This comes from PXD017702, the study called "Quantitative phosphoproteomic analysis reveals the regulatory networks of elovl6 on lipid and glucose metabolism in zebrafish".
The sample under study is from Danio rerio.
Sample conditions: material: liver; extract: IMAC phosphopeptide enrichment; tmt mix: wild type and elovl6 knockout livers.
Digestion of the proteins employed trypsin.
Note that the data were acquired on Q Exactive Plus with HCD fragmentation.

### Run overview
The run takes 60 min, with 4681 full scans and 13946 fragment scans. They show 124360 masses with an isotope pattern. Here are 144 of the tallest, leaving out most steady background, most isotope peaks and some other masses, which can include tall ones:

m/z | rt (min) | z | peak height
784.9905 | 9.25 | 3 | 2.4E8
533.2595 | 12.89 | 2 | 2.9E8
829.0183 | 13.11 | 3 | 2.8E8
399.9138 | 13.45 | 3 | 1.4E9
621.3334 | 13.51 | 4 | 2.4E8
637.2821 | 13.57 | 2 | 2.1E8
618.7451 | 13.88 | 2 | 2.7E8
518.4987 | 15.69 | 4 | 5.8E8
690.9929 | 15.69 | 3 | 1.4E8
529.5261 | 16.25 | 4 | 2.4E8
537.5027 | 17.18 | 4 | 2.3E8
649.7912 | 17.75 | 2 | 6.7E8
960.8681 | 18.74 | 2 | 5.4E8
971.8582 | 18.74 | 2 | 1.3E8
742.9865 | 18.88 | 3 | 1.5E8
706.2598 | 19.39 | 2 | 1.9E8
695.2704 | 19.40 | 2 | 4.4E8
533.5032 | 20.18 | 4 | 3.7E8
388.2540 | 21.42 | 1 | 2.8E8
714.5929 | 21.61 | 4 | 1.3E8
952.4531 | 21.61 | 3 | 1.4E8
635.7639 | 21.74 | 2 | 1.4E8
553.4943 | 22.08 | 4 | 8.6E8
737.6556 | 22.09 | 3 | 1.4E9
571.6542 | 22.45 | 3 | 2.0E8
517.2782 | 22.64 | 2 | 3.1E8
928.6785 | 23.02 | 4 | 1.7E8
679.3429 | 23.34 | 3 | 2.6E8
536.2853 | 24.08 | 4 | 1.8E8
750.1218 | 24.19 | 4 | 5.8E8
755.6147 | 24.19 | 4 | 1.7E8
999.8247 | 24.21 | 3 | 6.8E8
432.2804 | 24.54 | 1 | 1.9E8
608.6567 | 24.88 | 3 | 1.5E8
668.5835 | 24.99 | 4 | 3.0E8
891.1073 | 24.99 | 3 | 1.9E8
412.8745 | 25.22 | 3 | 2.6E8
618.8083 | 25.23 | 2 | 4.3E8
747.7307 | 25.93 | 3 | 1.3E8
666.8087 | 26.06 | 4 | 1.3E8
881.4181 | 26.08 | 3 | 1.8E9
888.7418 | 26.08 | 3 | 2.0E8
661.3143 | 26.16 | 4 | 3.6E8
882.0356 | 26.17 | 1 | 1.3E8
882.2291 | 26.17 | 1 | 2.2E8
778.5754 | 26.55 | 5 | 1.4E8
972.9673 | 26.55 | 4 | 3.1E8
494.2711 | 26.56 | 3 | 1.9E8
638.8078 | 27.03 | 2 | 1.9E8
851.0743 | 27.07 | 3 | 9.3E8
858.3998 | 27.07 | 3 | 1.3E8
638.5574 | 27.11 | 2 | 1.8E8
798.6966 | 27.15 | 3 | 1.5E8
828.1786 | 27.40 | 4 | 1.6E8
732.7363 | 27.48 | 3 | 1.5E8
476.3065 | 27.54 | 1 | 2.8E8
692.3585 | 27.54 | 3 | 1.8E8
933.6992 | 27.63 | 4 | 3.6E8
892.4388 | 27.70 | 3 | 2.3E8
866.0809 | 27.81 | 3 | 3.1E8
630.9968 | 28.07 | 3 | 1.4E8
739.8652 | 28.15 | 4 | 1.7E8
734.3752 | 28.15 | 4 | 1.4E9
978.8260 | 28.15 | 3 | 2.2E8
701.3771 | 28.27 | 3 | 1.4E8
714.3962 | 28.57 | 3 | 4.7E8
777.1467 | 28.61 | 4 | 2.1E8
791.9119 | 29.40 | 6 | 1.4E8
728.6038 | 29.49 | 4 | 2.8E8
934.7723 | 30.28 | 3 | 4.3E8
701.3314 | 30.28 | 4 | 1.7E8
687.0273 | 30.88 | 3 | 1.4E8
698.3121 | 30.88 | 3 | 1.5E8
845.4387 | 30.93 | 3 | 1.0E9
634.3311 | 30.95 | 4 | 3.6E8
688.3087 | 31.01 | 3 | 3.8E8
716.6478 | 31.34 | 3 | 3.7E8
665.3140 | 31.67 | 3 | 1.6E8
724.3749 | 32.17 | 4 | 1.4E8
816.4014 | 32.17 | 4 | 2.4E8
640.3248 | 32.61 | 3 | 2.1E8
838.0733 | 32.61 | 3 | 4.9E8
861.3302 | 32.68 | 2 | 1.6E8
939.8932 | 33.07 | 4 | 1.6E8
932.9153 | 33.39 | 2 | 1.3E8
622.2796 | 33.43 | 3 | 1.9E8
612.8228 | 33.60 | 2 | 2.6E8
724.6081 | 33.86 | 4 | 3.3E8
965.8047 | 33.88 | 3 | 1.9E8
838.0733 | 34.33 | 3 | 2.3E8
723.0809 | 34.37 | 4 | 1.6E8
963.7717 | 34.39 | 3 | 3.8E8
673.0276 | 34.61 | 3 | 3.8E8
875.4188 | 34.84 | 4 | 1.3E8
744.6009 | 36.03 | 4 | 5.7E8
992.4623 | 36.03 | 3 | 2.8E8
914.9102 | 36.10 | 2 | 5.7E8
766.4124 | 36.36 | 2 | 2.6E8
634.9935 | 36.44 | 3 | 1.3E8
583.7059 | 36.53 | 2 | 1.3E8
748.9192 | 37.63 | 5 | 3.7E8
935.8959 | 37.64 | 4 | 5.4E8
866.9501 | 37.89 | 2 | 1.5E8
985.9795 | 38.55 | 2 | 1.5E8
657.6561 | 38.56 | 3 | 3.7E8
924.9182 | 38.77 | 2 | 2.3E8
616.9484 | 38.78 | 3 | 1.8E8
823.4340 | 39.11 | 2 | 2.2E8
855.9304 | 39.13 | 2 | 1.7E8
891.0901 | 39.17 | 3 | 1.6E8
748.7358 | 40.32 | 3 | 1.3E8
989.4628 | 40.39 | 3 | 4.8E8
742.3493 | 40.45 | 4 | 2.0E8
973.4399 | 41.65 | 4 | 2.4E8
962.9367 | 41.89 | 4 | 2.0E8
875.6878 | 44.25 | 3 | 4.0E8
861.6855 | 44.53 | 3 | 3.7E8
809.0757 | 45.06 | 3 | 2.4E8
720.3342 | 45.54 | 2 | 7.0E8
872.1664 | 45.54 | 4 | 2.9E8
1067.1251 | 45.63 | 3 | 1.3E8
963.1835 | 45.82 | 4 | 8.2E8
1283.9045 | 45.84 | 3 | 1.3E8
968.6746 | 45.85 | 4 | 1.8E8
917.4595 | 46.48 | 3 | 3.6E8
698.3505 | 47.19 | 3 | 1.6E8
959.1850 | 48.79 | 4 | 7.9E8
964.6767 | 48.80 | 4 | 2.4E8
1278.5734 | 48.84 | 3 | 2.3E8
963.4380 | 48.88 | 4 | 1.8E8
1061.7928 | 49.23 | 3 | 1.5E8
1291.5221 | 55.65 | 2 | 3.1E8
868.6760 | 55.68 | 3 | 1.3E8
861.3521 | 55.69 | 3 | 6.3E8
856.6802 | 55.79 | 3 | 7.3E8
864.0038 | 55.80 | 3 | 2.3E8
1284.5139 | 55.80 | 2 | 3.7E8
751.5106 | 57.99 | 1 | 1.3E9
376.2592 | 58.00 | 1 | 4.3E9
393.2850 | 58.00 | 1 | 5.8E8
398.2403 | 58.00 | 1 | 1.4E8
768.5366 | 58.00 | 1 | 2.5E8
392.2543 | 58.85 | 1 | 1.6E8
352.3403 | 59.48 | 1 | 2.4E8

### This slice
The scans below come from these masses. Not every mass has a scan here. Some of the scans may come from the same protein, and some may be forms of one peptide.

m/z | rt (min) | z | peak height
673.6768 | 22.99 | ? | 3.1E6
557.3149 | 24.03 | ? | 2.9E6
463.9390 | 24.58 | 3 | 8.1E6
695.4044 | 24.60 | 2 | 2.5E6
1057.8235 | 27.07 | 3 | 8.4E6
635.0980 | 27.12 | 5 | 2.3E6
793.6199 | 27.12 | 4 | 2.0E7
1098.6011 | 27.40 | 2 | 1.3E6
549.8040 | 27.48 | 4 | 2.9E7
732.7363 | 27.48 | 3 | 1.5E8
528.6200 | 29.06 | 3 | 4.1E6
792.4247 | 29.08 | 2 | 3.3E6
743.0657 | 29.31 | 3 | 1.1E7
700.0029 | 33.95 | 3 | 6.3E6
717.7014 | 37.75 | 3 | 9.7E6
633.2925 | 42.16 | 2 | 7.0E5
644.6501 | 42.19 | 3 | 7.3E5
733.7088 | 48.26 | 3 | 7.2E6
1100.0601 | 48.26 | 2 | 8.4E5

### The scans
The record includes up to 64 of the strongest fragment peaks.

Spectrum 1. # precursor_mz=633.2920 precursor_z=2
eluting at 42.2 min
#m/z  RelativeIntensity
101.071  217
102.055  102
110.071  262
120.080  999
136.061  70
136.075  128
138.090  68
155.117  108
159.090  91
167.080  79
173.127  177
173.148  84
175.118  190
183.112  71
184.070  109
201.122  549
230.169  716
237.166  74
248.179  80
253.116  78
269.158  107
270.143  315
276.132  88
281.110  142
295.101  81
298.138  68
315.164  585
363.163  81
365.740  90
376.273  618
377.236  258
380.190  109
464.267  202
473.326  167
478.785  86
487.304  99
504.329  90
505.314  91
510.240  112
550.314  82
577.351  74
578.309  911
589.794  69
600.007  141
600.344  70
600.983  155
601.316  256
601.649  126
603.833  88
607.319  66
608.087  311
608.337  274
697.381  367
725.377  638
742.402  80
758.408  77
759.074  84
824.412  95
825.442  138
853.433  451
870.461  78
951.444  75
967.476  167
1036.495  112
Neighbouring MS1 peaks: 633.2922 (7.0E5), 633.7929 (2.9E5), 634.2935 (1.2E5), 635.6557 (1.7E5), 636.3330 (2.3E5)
Candidate sequences:
  [TMT6plex]-FSNFQNS[Phospho]I | very strong, 99%
Ions assigned: immonium F at 120.08; b3 at 578.31; tag ion at 230.17; b4 at 725.38; y3-H3PO4 at 315.16; y2-H3PO4 at 201.12; b5 at 853.43; a4 at 697.38; b1 at 377.24; immonium Q at 101.07; b2 at 464.27; b6 at 967.48; a5 at 825.44; b7-H3PO4 at 1036.50; a3 at 550.31

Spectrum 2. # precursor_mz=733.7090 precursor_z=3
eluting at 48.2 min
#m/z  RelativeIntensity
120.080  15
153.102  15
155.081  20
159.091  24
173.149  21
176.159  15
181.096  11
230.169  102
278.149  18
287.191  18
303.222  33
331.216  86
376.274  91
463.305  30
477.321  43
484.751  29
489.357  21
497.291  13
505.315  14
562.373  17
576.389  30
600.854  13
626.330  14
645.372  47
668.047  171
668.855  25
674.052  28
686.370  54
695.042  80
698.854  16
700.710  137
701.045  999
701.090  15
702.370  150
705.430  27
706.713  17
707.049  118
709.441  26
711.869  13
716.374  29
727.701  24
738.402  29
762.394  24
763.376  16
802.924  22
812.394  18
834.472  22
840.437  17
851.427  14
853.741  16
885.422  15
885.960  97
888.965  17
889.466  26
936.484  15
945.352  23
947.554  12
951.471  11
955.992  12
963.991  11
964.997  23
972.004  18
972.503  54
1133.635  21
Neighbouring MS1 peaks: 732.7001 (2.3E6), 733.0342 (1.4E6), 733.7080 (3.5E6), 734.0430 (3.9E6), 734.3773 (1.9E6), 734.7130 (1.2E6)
Candidate sequences:
  [TMT6plex]-TPS[Phospho]EADRWLEEVTK[TMT6plex] | very strong, 99%
Ions assigned: precursor-H3PO4+++ at 701.05; tag ion at 230.17; y13-H3PO4++ at 885.96; y1 at 376.27; b1 at 331.22; y8++ at 645.37; y2 at 477.32; a1 at 303.22; y3 at 576.39; b7-H3PO4++ at 484.75; y10++ at 738.40; y4 at 705.43; precursor-H2O+++ at 727.70; immonium W at 159.09; y5 at 834.47; y11++ at 802.92; y7 at 1133.64; b6-H3PO4 at 812.39; b10-H3PO4++ at 698.85; b11-H3PO4++ at 763.38; b4-H3PO4 at 626.33; b3-H3PO4 at 497.29; y6 at 947.55

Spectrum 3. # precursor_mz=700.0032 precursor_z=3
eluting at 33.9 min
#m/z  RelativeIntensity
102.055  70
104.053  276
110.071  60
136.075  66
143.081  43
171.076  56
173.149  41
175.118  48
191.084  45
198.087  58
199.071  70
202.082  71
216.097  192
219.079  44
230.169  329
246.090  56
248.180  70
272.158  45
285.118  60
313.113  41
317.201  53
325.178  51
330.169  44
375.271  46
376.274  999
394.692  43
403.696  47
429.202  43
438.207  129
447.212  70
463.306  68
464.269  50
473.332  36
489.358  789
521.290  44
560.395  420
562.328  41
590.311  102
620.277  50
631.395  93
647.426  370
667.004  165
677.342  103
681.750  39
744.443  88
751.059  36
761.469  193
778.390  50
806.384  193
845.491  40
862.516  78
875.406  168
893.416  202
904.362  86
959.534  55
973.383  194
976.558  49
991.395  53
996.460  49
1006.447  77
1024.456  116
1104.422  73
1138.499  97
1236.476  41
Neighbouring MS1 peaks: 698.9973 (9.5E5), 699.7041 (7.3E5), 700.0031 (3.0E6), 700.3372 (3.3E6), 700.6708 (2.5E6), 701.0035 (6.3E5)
Candidate sequences:
  [TMT6plex]-SFGS[Phospho]SESMNTNSAIK[TMT6plex] | moderate, 75%
  [TMT6plex]-SFGSS[Phospho]ESMNTNSAIK[TMT6plex] | very weak, 25%
Same sequence; the site is what is uncertain.
Ions assigned, taking the likeliest candidate: y1 at 376.27; y2 at 489.36; y3 at 560.40; y4 at 647.43; tag ion at 230.17; immonium M at 104.05; b7-H3PO4 at 893.42; b7-H2O at 973.38; b6-H3PO4 at 806.38; y5 at 761.47; internal NT at 216.10; b8-H3PO4 at 1024.46; b5-H3PO4 at 677.34; b4-H3PO4 at 590.31; b9-H3PO4 at 1138.50; y5-NH3 at 744.44; b6 at 904.36; y6 at 862.52; b8-H2O at 1104.42; internal NS at 202.08; immonium E at 102.06; internal NT-H2O at 198.09; internal MN at 246.09; y7-NH3 at 959.53; b7 at 991.40; b1 at 317.20; b2 at 464.27; y7 at 976.56; internal SM-CO at 191.08; internal SAI at 272.16; b3 at 521.29; internal SM at 219.08; b9 at 1236.48; y6-NH3 at 845.49

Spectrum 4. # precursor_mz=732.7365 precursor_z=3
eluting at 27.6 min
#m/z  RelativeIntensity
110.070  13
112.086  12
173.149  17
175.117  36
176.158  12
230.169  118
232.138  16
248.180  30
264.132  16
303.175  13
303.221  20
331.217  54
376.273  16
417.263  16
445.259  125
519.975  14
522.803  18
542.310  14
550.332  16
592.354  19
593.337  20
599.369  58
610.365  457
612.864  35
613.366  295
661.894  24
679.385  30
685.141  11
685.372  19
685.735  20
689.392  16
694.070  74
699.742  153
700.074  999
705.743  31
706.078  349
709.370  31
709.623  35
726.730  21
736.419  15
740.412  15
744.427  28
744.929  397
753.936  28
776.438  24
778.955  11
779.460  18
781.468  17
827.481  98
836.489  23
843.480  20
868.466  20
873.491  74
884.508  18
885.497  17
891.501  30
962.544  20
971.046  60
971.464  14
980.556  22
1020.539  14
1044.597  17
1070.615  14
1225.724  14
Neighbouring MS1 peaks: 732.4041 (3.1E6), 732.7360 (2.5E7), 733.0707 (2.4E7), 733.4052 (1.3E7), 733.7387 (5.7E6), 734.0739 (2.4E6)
Candidate sequences:
  [TMT6plex]-TNPPTQK[TMT6plex]PPS[Phospho]PPLAGR | very strong, 99%
Ions assigned: precursor-H3PO4+++ at 700.07; y6 at 610.37; b10-H3PO4++ at 744.93; b7++ at 613.37; b2 at 445.26; tag ion at 230.17; y14-H3PO4++ at 827.48; y9-H3PO4 at 873.49; b1 at 331.22; y1 at 175.12; y7-H3PO4 at 679.39; y8-H3PO4 at 776.44; b8++ at 661.89; precursor-H2O+++ at 726.73; a1 at 303.22; b15-H3PO4++ at 962.54; b6 at 868.47; y6-NH3 at 593.34; y13-H3PO4++ isotope at 779.46; y15-H3PO4++ at 884.51; internal PPTQK[TMT6plex] at 781.47; a2 at 417.26; y2 at 232.14; b5 at 740.41; b7 at 1225.72; b3 at 542.31; y9 at 971.46; y3 at 303.18; immonium R-NH3 at 112.09; y13-H3PO4++ at 778.96

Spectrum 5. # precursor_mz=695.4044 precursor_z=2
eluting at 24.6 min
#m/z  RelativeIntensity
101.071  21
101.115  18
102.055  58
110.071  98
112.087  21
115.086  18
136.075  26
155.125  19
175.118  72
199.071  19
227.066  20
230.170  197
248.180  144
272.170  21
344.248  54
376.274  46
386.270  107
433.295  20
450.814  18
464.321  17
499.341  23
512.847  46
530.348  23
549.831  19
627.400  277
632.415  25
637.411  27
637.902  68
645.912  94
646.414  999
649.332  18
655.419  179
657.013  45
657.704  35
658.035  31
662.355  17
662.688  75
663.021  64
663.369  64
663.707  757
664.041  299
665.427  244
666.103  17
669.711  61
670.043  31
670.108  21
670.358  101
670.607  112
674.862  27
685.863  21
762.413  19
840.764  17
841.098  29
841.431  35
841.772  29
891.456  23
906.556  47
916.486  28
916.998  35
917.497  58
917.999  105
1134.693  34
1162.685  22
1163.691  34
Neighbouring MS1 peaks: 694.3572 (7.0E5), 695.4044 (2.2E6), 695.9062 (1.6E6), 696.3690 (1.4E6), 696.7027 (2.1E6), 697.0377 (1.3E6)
Candidate sequences:
  [TMT6plex]-RPLS[Phospho]PPGK[TMT6plex] | very strong, 99%
Ions assigned: precursor-H3PO4++ at 646.41; y4 at 627.40; b4-H3PO4 at 665.43; tag ion at 230.17; b1 at 386.27; y7-H3PO4 at 906.56; y1 at 376.27; y3 at 530.35; immonium R-NH3 at 112.09; y2 at 433.30

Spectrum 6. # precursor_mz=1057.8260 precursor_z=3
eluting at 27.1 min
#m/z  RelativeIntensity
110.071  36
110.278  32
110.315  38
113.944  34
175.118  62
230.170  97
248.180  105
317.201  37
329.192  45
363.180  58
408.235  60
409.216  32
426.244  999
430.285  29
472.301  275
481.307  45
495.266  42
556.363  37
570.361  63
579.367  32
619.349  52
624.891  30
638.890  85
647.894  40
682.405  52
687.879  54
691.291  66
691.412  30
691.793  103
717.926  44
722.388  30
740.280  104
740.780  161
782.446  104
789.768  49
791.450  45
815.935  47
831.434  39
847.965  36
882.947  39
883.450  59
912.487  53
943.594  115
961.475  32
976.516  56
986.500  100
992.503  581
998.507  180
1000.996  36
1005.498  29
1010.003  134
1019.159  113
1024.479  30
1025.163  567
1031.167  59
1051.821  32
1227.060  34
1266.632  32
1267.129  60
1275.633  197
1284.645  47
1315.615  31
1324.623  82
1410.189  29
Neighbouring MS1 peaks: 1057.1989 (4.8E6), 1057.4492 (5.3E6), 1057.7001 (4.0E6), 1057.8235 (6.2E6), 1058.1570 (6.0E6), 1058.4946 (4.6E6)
Candidate sequences:
  [TMT6plex]-SLSK[TMT6plex]S[Phospho]PVHSAEMEQGTEQNS[Phospho]PPGR | strong, 85%
  [TMT6plex]-SLS[Phospho]K[TMT6plex]SPVHSAEMEQGTEQNS[Phospho]PPGR | very weak, 15%
Same sequence; the site is what is uncertain.
Ions assigned, taking the likeliest candidate: y4 at 426.24; precursor-H3PO4+++ at 1025.16; b5-H3PO4++ at 472.30; b5-H3PO4 at 943.59; b11-H3PO4++ at 782.45; tag ion at 230.17; b8-H3PO4++ at 638.89; b20-H3PO4++ at 1324.62; b7-H3PO4++ at 570.36; y1 at 175.12; y4-H2O at 408.24; b14-H3PO4++ at 976.52; b8++ at 687.88; b13-H3PO4++ at 912.49; b7++ at 619.35; b9-H3PO4++ at 682.41; y3 at 329.19; b10-H3PO4++ at 717.93; y5-H3PO4 at 495.27; b11++ at 831.43; b1 at 317.20; b12-H3PO4++ at 847.97; immonium H at 110.07; precursor-H2O+++ at 1051.82; y4-NH3 at 409.22; b13++ at 961.48; y10-H3PO4 at 1024.48; b9-H2O++ at 722.39; b2 at 430.29

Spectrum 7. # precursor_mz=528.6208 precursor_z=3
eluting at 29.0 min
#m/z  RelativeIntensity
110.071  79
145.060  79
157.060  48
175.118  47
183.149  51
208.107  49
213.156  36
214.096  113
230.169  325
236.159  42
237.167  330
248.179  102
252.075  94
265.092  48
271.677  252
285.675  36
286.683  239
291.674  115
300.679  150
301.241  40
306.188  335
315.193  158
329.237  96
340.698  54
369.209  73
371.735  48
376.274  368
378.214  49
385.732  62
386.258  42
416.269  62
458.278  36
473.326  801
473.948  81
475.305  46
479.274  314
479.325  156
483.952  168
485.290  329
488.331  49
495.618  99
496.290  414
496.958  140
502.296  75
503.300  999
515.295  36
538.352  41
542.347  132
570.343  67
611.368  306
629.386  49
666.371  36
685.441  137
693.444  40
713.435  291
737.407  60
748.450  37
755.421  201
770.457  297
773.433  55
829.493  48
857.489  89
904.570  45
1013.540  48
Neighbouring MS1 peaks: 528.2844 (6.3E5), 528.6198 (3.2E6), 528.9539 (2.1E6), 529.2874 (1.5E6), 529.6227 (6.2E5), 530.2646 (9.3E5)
Candidate sequences:
  [TMT6plex]-VSSPIGSSS[Phospho]PK[TMT6plex] | very strong, 98%
Ions assigned: b3 at 503.30; y2 at 473.33; y1 at 376.27; y2++ at 237.17; b3-H2O at 485.29; tag ion at 230.17; b6 at 770.46; b5 at 713.44; y3-H3PO4++ at 271.68; y4-H3PO4++ at 315.19; a5 at 685.44; y3-H3PO4 at 542.35; b1 at 329.24; b7 at 857.49; internal GS at 145.06; b2 at 416.27; y6-H3PO4 at 773.43; a7 at 829.49; b9-H3PO4 at 1013.54; a3 at 475.31; a1 at 301.24

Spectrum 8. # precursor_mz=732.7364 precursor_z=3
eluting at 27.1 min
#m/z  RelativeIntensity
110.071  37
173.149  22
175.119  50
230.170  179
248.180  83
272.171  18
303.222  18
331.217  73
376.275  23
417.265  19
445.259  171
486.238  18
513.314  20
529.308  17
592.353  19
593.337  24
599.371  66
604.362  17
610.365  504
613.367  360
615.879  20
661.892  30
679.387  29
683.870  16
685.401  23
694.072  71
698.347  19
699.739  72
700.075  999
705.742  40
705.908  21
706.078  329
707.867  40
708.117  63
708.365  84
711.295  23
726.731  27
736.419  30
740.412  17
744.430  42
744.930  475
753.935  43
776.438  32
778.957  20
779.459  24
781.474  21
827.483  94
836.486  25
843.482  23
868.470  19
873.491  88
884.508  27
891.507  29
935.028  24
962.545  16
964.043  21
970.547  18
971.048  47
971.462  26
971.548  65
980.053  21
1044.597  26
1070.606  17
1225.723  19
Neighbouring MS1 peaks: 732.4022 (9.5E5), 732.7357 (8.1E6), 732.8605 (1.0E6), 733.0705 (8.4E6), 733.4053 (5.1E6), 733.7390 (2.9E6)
The same precursor as scan 4. Shared peaks include that scan's b5, b6, b7, b7++, b8++, y1, y6 and y9.
Candidate sequences:
  [TMT6plex]-TNPPTQK[TMT6plex]PPS[Phospho]PPLAGR | very strong, 99%
Ions assigned: precursor-H3PO4+++ at 700.08; y6 at 610.37; b10-H3PO4++ at 744.93; b7++ at 613.37; tag ion at 230.17; b2 at 445.26; y14-H3PO4++ at 827.48; y9-H3PO4 at 873.49; b1 at 331.22; y1 at 175.12; y8-H3PO4 at 776.44; b8++ at 661.89; y7-H3PO4 at 679.39; precursor-H2O+++ at 726.73; y15-H3PO4++ at 884.51; y9 at 971.46; y6-NH3 at 593.34; y13-H3PO4++ isotope at 779.46; internal PPTQK[TMT6plex] at 781.47; y13-H3PO4++ at 778.96; y5 at 513.31; y10-H3PO4++ at 615.88; a2 at 417.27; b6 at 868.47; b7 at 1225.72; y9++ at 486.24; a1 at 303.22; b7-H2O++ at 604.36; b5 at 740.41; b15-H3PO4++ at 962.55

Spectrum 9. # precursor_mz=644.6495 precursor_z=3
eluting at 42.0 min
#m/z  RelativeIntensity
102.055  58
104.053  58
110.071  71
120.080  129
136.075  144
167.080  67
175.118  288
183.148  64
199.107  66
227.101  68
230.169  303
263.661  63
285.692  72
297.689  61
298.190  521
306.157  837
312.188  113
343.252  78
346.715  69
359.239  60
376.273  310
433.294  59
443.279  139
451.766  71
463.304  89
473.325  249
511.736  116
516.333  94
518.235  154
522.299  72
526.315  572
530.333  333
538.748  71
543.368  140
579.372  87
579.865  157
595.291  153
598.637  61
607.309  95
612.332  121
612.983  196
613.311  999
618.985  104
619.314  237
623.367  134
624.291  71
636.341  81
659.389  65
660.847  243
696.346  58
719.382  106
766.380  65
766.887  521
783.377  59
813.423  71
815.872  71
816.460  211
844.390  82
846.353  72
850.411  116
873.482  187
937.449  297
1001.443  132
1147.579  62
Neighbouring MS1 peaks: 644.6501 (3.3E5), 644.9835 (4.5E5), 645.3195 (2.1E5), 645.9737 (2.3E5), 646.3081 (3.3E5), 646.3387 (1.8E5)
Candidate sequences:
  [TMT6plex]-VNT[Phospho]PPLSMM[Oxidation]NYAIR | strong, 95%
  [TMT6plex]-VNT[Phospho]PPLSM[Oxidation]MNYAIR | very weak, 5%
Same sequence; the site is what is uncertain.
Ions assigned, taking the likeliest candidate: b3-H3PO4 at 526.32; tag ion at 230.17; y8-CH4SO at 937.45; y1 at 175.12; y5-NH3 at 619.31; immonium Y at 136.08; b2 at 443.28; b4-H3PO4 at 623.37; y8 at 1001.44; y6-CH4SO at 719.38; y5 at 636.34; y4 at 522.30; b3 at 624.29; y10-CH4SO at 1147.58; y3 at 359.24; y6 at 783.38; immonium M at 104.05

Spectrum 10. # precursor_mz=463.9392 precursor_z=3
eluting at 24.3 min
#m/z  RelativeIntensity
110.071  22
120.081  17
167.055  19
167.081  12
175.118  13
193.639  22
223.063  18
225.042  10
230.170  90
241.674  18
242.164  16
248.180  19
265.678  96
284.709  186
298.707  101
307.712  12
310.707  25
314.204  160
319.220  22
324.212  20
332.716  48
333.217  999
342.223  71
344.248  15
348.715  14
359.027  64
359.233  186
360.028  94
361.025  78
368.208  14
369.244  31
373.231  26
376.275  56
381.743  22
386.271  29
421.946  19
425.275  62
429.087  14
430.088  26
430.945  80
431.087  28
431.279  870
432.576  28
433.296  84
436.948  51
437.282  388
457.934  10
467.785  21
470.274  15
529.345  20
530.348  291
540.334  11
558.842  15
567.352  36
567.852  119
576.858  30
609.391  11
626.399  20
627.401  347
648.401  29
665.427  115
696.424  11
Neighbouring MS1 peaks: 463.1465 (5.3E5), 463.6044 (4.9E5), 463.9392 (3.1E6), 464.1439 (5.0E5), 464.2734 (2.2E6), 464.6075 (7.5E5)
Same neutral mass as scan 5, at another charge and at about the same time. The peaks in common include that scan's b1, y1, y2, y3 and y4.
Candidate sequences:
  [TMT6plex]-RPLS[Phospho]PPGK[TMT6plex] | very strong, 99%
Ions assigned: b4-H3PO4++ at 333.22; precursor-H3PO4+++ at 431.28; y4 at 627.40; y3 at 530.35; y4++ at 314.20; b4-H3PO4 at 665.43; b3++ at 298.71; y3++ at 265.68; tag ion at 230.17; y2 at 433.30; y1 at 376.28; b1 at 386.27; b5-H3PO4++ at 381.74; b1++ at 193.64; b2++ at 242.16; y5-H3PO4++ at 348.72; y4-H2O at 609.39; y5-H3PO4 at 696.42; precursor-H2O+++ at 457.93

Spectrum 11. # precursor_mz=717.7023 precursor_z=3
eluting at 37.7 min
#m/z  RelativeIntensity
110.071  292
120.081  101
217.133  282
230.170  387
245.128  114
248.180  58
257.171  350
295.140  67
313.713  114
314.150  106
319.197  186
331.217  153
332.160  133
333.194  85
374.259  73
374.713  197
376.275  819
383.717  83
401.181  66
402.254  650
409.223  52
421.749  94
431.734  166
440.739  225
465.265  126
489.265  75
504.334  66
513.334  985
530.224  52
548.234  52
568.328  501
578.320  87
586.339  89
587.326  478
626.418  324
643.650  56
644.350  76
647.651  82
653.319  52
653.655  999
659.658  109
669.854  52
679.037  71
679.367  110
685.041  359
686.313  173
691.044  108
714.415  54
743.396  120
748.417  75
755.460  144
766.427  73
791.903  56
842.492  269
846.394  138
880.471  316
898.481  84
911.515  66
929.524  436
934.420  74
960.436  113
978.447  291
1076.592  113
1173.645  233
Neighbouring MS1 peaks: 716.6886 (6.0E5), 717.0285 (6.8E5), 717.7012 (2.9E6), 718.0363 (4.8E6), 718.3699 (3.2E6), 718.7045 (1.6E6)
Candidate sequences:
  [TMT6plex]-TAPS[Phospho]PTNPFSSELHK[TMT6plex] | very strong, 99%
Ions assigned: y2 at 513.33; y1 at 376.28; b2 at 402.25; b4-H3PO4 at 568.33; y8++ at 587.33; y6 at 929.52; tag ion at 230.17; precursor-H3PO4+++ at 685.04; y2++ at 257.17; y3 at 626.42; b7-H3PO4 at 880.47; immonium H at 110.07; b7 at 978.45; internal PF-CO at 217.13; y5 at 842.49; y8 at 1173.65; b1 at 331.22; y4 at 755.46; b6-H2O at 846.39; internal PFS at 332.16; y6++ at 465.27; y11++ at 743.40; y3++ at 313.71; internal PF at 245.13; y7 at 1076.59; b7-H2O at 960.44; internal PFS-H2O at 314.15; immonium F at 120.08; y5++ at 421.75; y8-H2O++ at 578.32; y9++ at 644.35; a2 at 374.26; b6-H3PO4 at 766.43; y6-H2O at 911.52; internal PFSSE at 548.23

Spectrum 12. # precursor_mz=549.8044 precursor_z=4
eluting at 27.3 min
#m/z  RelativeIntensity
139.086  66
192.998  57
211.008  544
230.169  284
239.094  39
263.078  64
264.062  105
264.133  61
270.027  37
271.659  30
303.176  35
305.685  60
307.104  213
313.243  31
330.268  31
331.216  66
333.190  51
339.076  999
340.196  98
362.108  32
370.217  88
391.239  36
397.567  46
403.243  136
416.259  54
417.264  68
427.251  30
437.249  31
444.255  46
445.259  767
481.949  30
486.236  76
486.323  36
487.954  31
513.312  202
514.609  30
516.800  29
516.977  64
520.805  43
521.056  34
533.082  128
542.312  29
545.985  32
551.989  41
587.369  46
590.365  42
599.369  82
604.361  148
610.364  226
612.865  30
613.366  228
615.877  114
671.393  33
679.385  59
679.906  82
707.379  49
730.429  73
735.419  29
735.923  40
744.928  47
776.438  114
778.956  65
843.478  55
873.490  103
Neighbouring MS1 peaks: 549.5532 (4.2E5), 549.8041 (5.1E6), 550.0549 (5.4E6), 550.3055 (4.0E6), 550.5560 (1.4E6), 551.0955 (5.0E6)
Same neutral mass as scan 4, in a different charge state and at about the same time. The peaks in common include scan 4's b1, b2, b3, b7++, y3 and y6.
Candidate sequences:
  [TMT6plex]-TNPPTQK[TMT6plex]PPS[Phospho]PPLAGR | very strong, 99%
Ions assigned: b2 at 445.26; tag ion at 230.17; b7++ at 613.37; y6 at 610.36; y5 at 513.31; b7-H2O++ at 604.36; y8-H3PO4 at 776.44; y10-H3PO4++ at 615.88; y9-H3PO4 at 873.49; y7-H3PO4++ at 340.20; y11-H3PO4++ at 679.91; y9++ at 486.24; y12-H3PO4++ at 730.43; a2 at 417.26; b1 at 331.22; y13-H3PO4++ at 778.96; y6++ at 305.69; y7-H3PO4 at 679.39; y4 at 416.26; b10-H3PO4++ at 744.93; internal TQK[TMT6plex] at 587.37; internal QK[TMT6plex] at 486.32; y3 at 303.18; internal PPS[Phospho] at 362.11; y9-H3PO4++ at 437.25; b2-H2O at 427.25; b3 at 542.31

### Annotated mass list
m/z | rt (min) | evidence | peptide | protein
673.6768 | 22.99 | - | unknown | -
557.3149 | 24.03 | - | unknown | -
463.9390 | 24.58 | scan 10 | [TMT6plex]-RPLS[Phospho]PPGK[TMT6plex] | Msx2-interacting protein (F1Q618)
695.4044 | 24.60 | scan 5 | [TMT6plex]-RPLS[Phospho]PPGK[TMT6plex] | Msx2-interacting protein (F1Q618)
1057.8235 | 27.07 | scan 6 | [TMT6plex]-SLSK[TMT6plex]S[Phospho]PVHSAEMEQGTEQNS[Phospho]PPGR (site uncertain) | Msx2-interacting protein (F1Q618)
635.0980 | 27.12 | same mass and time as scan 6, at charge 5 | [TMT6plex]-SLSK[TMT6plex]S[Phospho]PVHSAEMEQGTEQNS[Phospho]PPGR (site uncertain) | Msx2-interacting protein (F1Q618)
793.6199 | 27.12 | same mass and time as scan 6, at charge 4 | [TMT6plex]-SLSK[TMT6plex]S[Phospho]PVHSAEMEQGTEQNS[Phospho]PPGR (site uncertain) | Msx2-interacting protein (F1Q618)
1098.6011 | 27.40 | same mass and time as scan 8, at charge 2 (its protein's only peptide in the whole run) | [TMT6plex]-TNPPTQK[TMT6plex]PPS[Phospho]PPLAGR | abi1a (rests on one peptide)
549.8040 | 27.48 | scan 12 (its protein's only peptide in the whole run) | [TMT6plex]-TNPPTQK[TMT6plex]PPS[Phospho]PPLAGR | abi1a (rests on one peptide)
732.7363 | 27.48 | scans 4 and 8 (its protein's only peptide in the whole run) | [TMT6plex]-TNPPTQK[TMT6plex]PPS[Phospho]PPLAGR | abi1a (rests on one peptide)
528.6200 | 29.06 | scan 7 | [TMT6plex]-VSSPIGSSS[Phospho]PK[TMT6plex] | Msx2-interacting protein (F1Q618)
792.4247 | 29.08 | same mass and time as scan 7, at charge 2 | [TMT6plex]-VSSPIGSSS[Phospho]PK[TMT6plex] | Msx2-interacting protein (F1Q618)
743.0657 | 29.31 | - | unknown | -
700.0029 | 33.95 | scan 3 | [TMT6plex]-SFGS[Phospho]SESMNTNSAIK[TMT6plex] (site uncertain) | ppp1r9ala
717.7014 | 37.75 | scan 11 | [TMT6plex]-TAPS[Phospho]PTNPFSSELHK[TMT6plex] | numb
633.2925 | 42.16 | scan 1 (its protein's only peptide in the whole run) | [TMT6plex]-FSNFQNS[Phospho]I | malt2 (rests on one peptide)
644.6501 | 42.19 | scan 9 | [TMT6plex]-VNT[Phospho]PPLSMM[Oxidation]NYAIR (site uncertain) | Msx2-interacting protein (F1Q618)
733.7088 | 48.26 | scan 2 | [TMT6plex]-TPS[Phospho]EADRWLEEVTK[TMT6plex] | numb
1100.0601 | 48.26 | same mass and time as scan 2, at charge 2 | [TMT6plex]-TPS[Phospho]EADRWLEEVTK[TMT6plex] | numb

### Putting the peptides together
- Scans 2 and 11: 2 peptides of Numb (numb, Q1XD15). These scans cover residues 450-463 and 660-674 of its 680 residues.
- Scans 5, 6, 7, 9 and 10: 4 peptides of Msx2-interacting protein (si:ch1073-335m2.2, F1Q618). These scans cover residues 1750-1773, 2642-2652, 2710-2723 and 2874-2881 of its 3139 residues.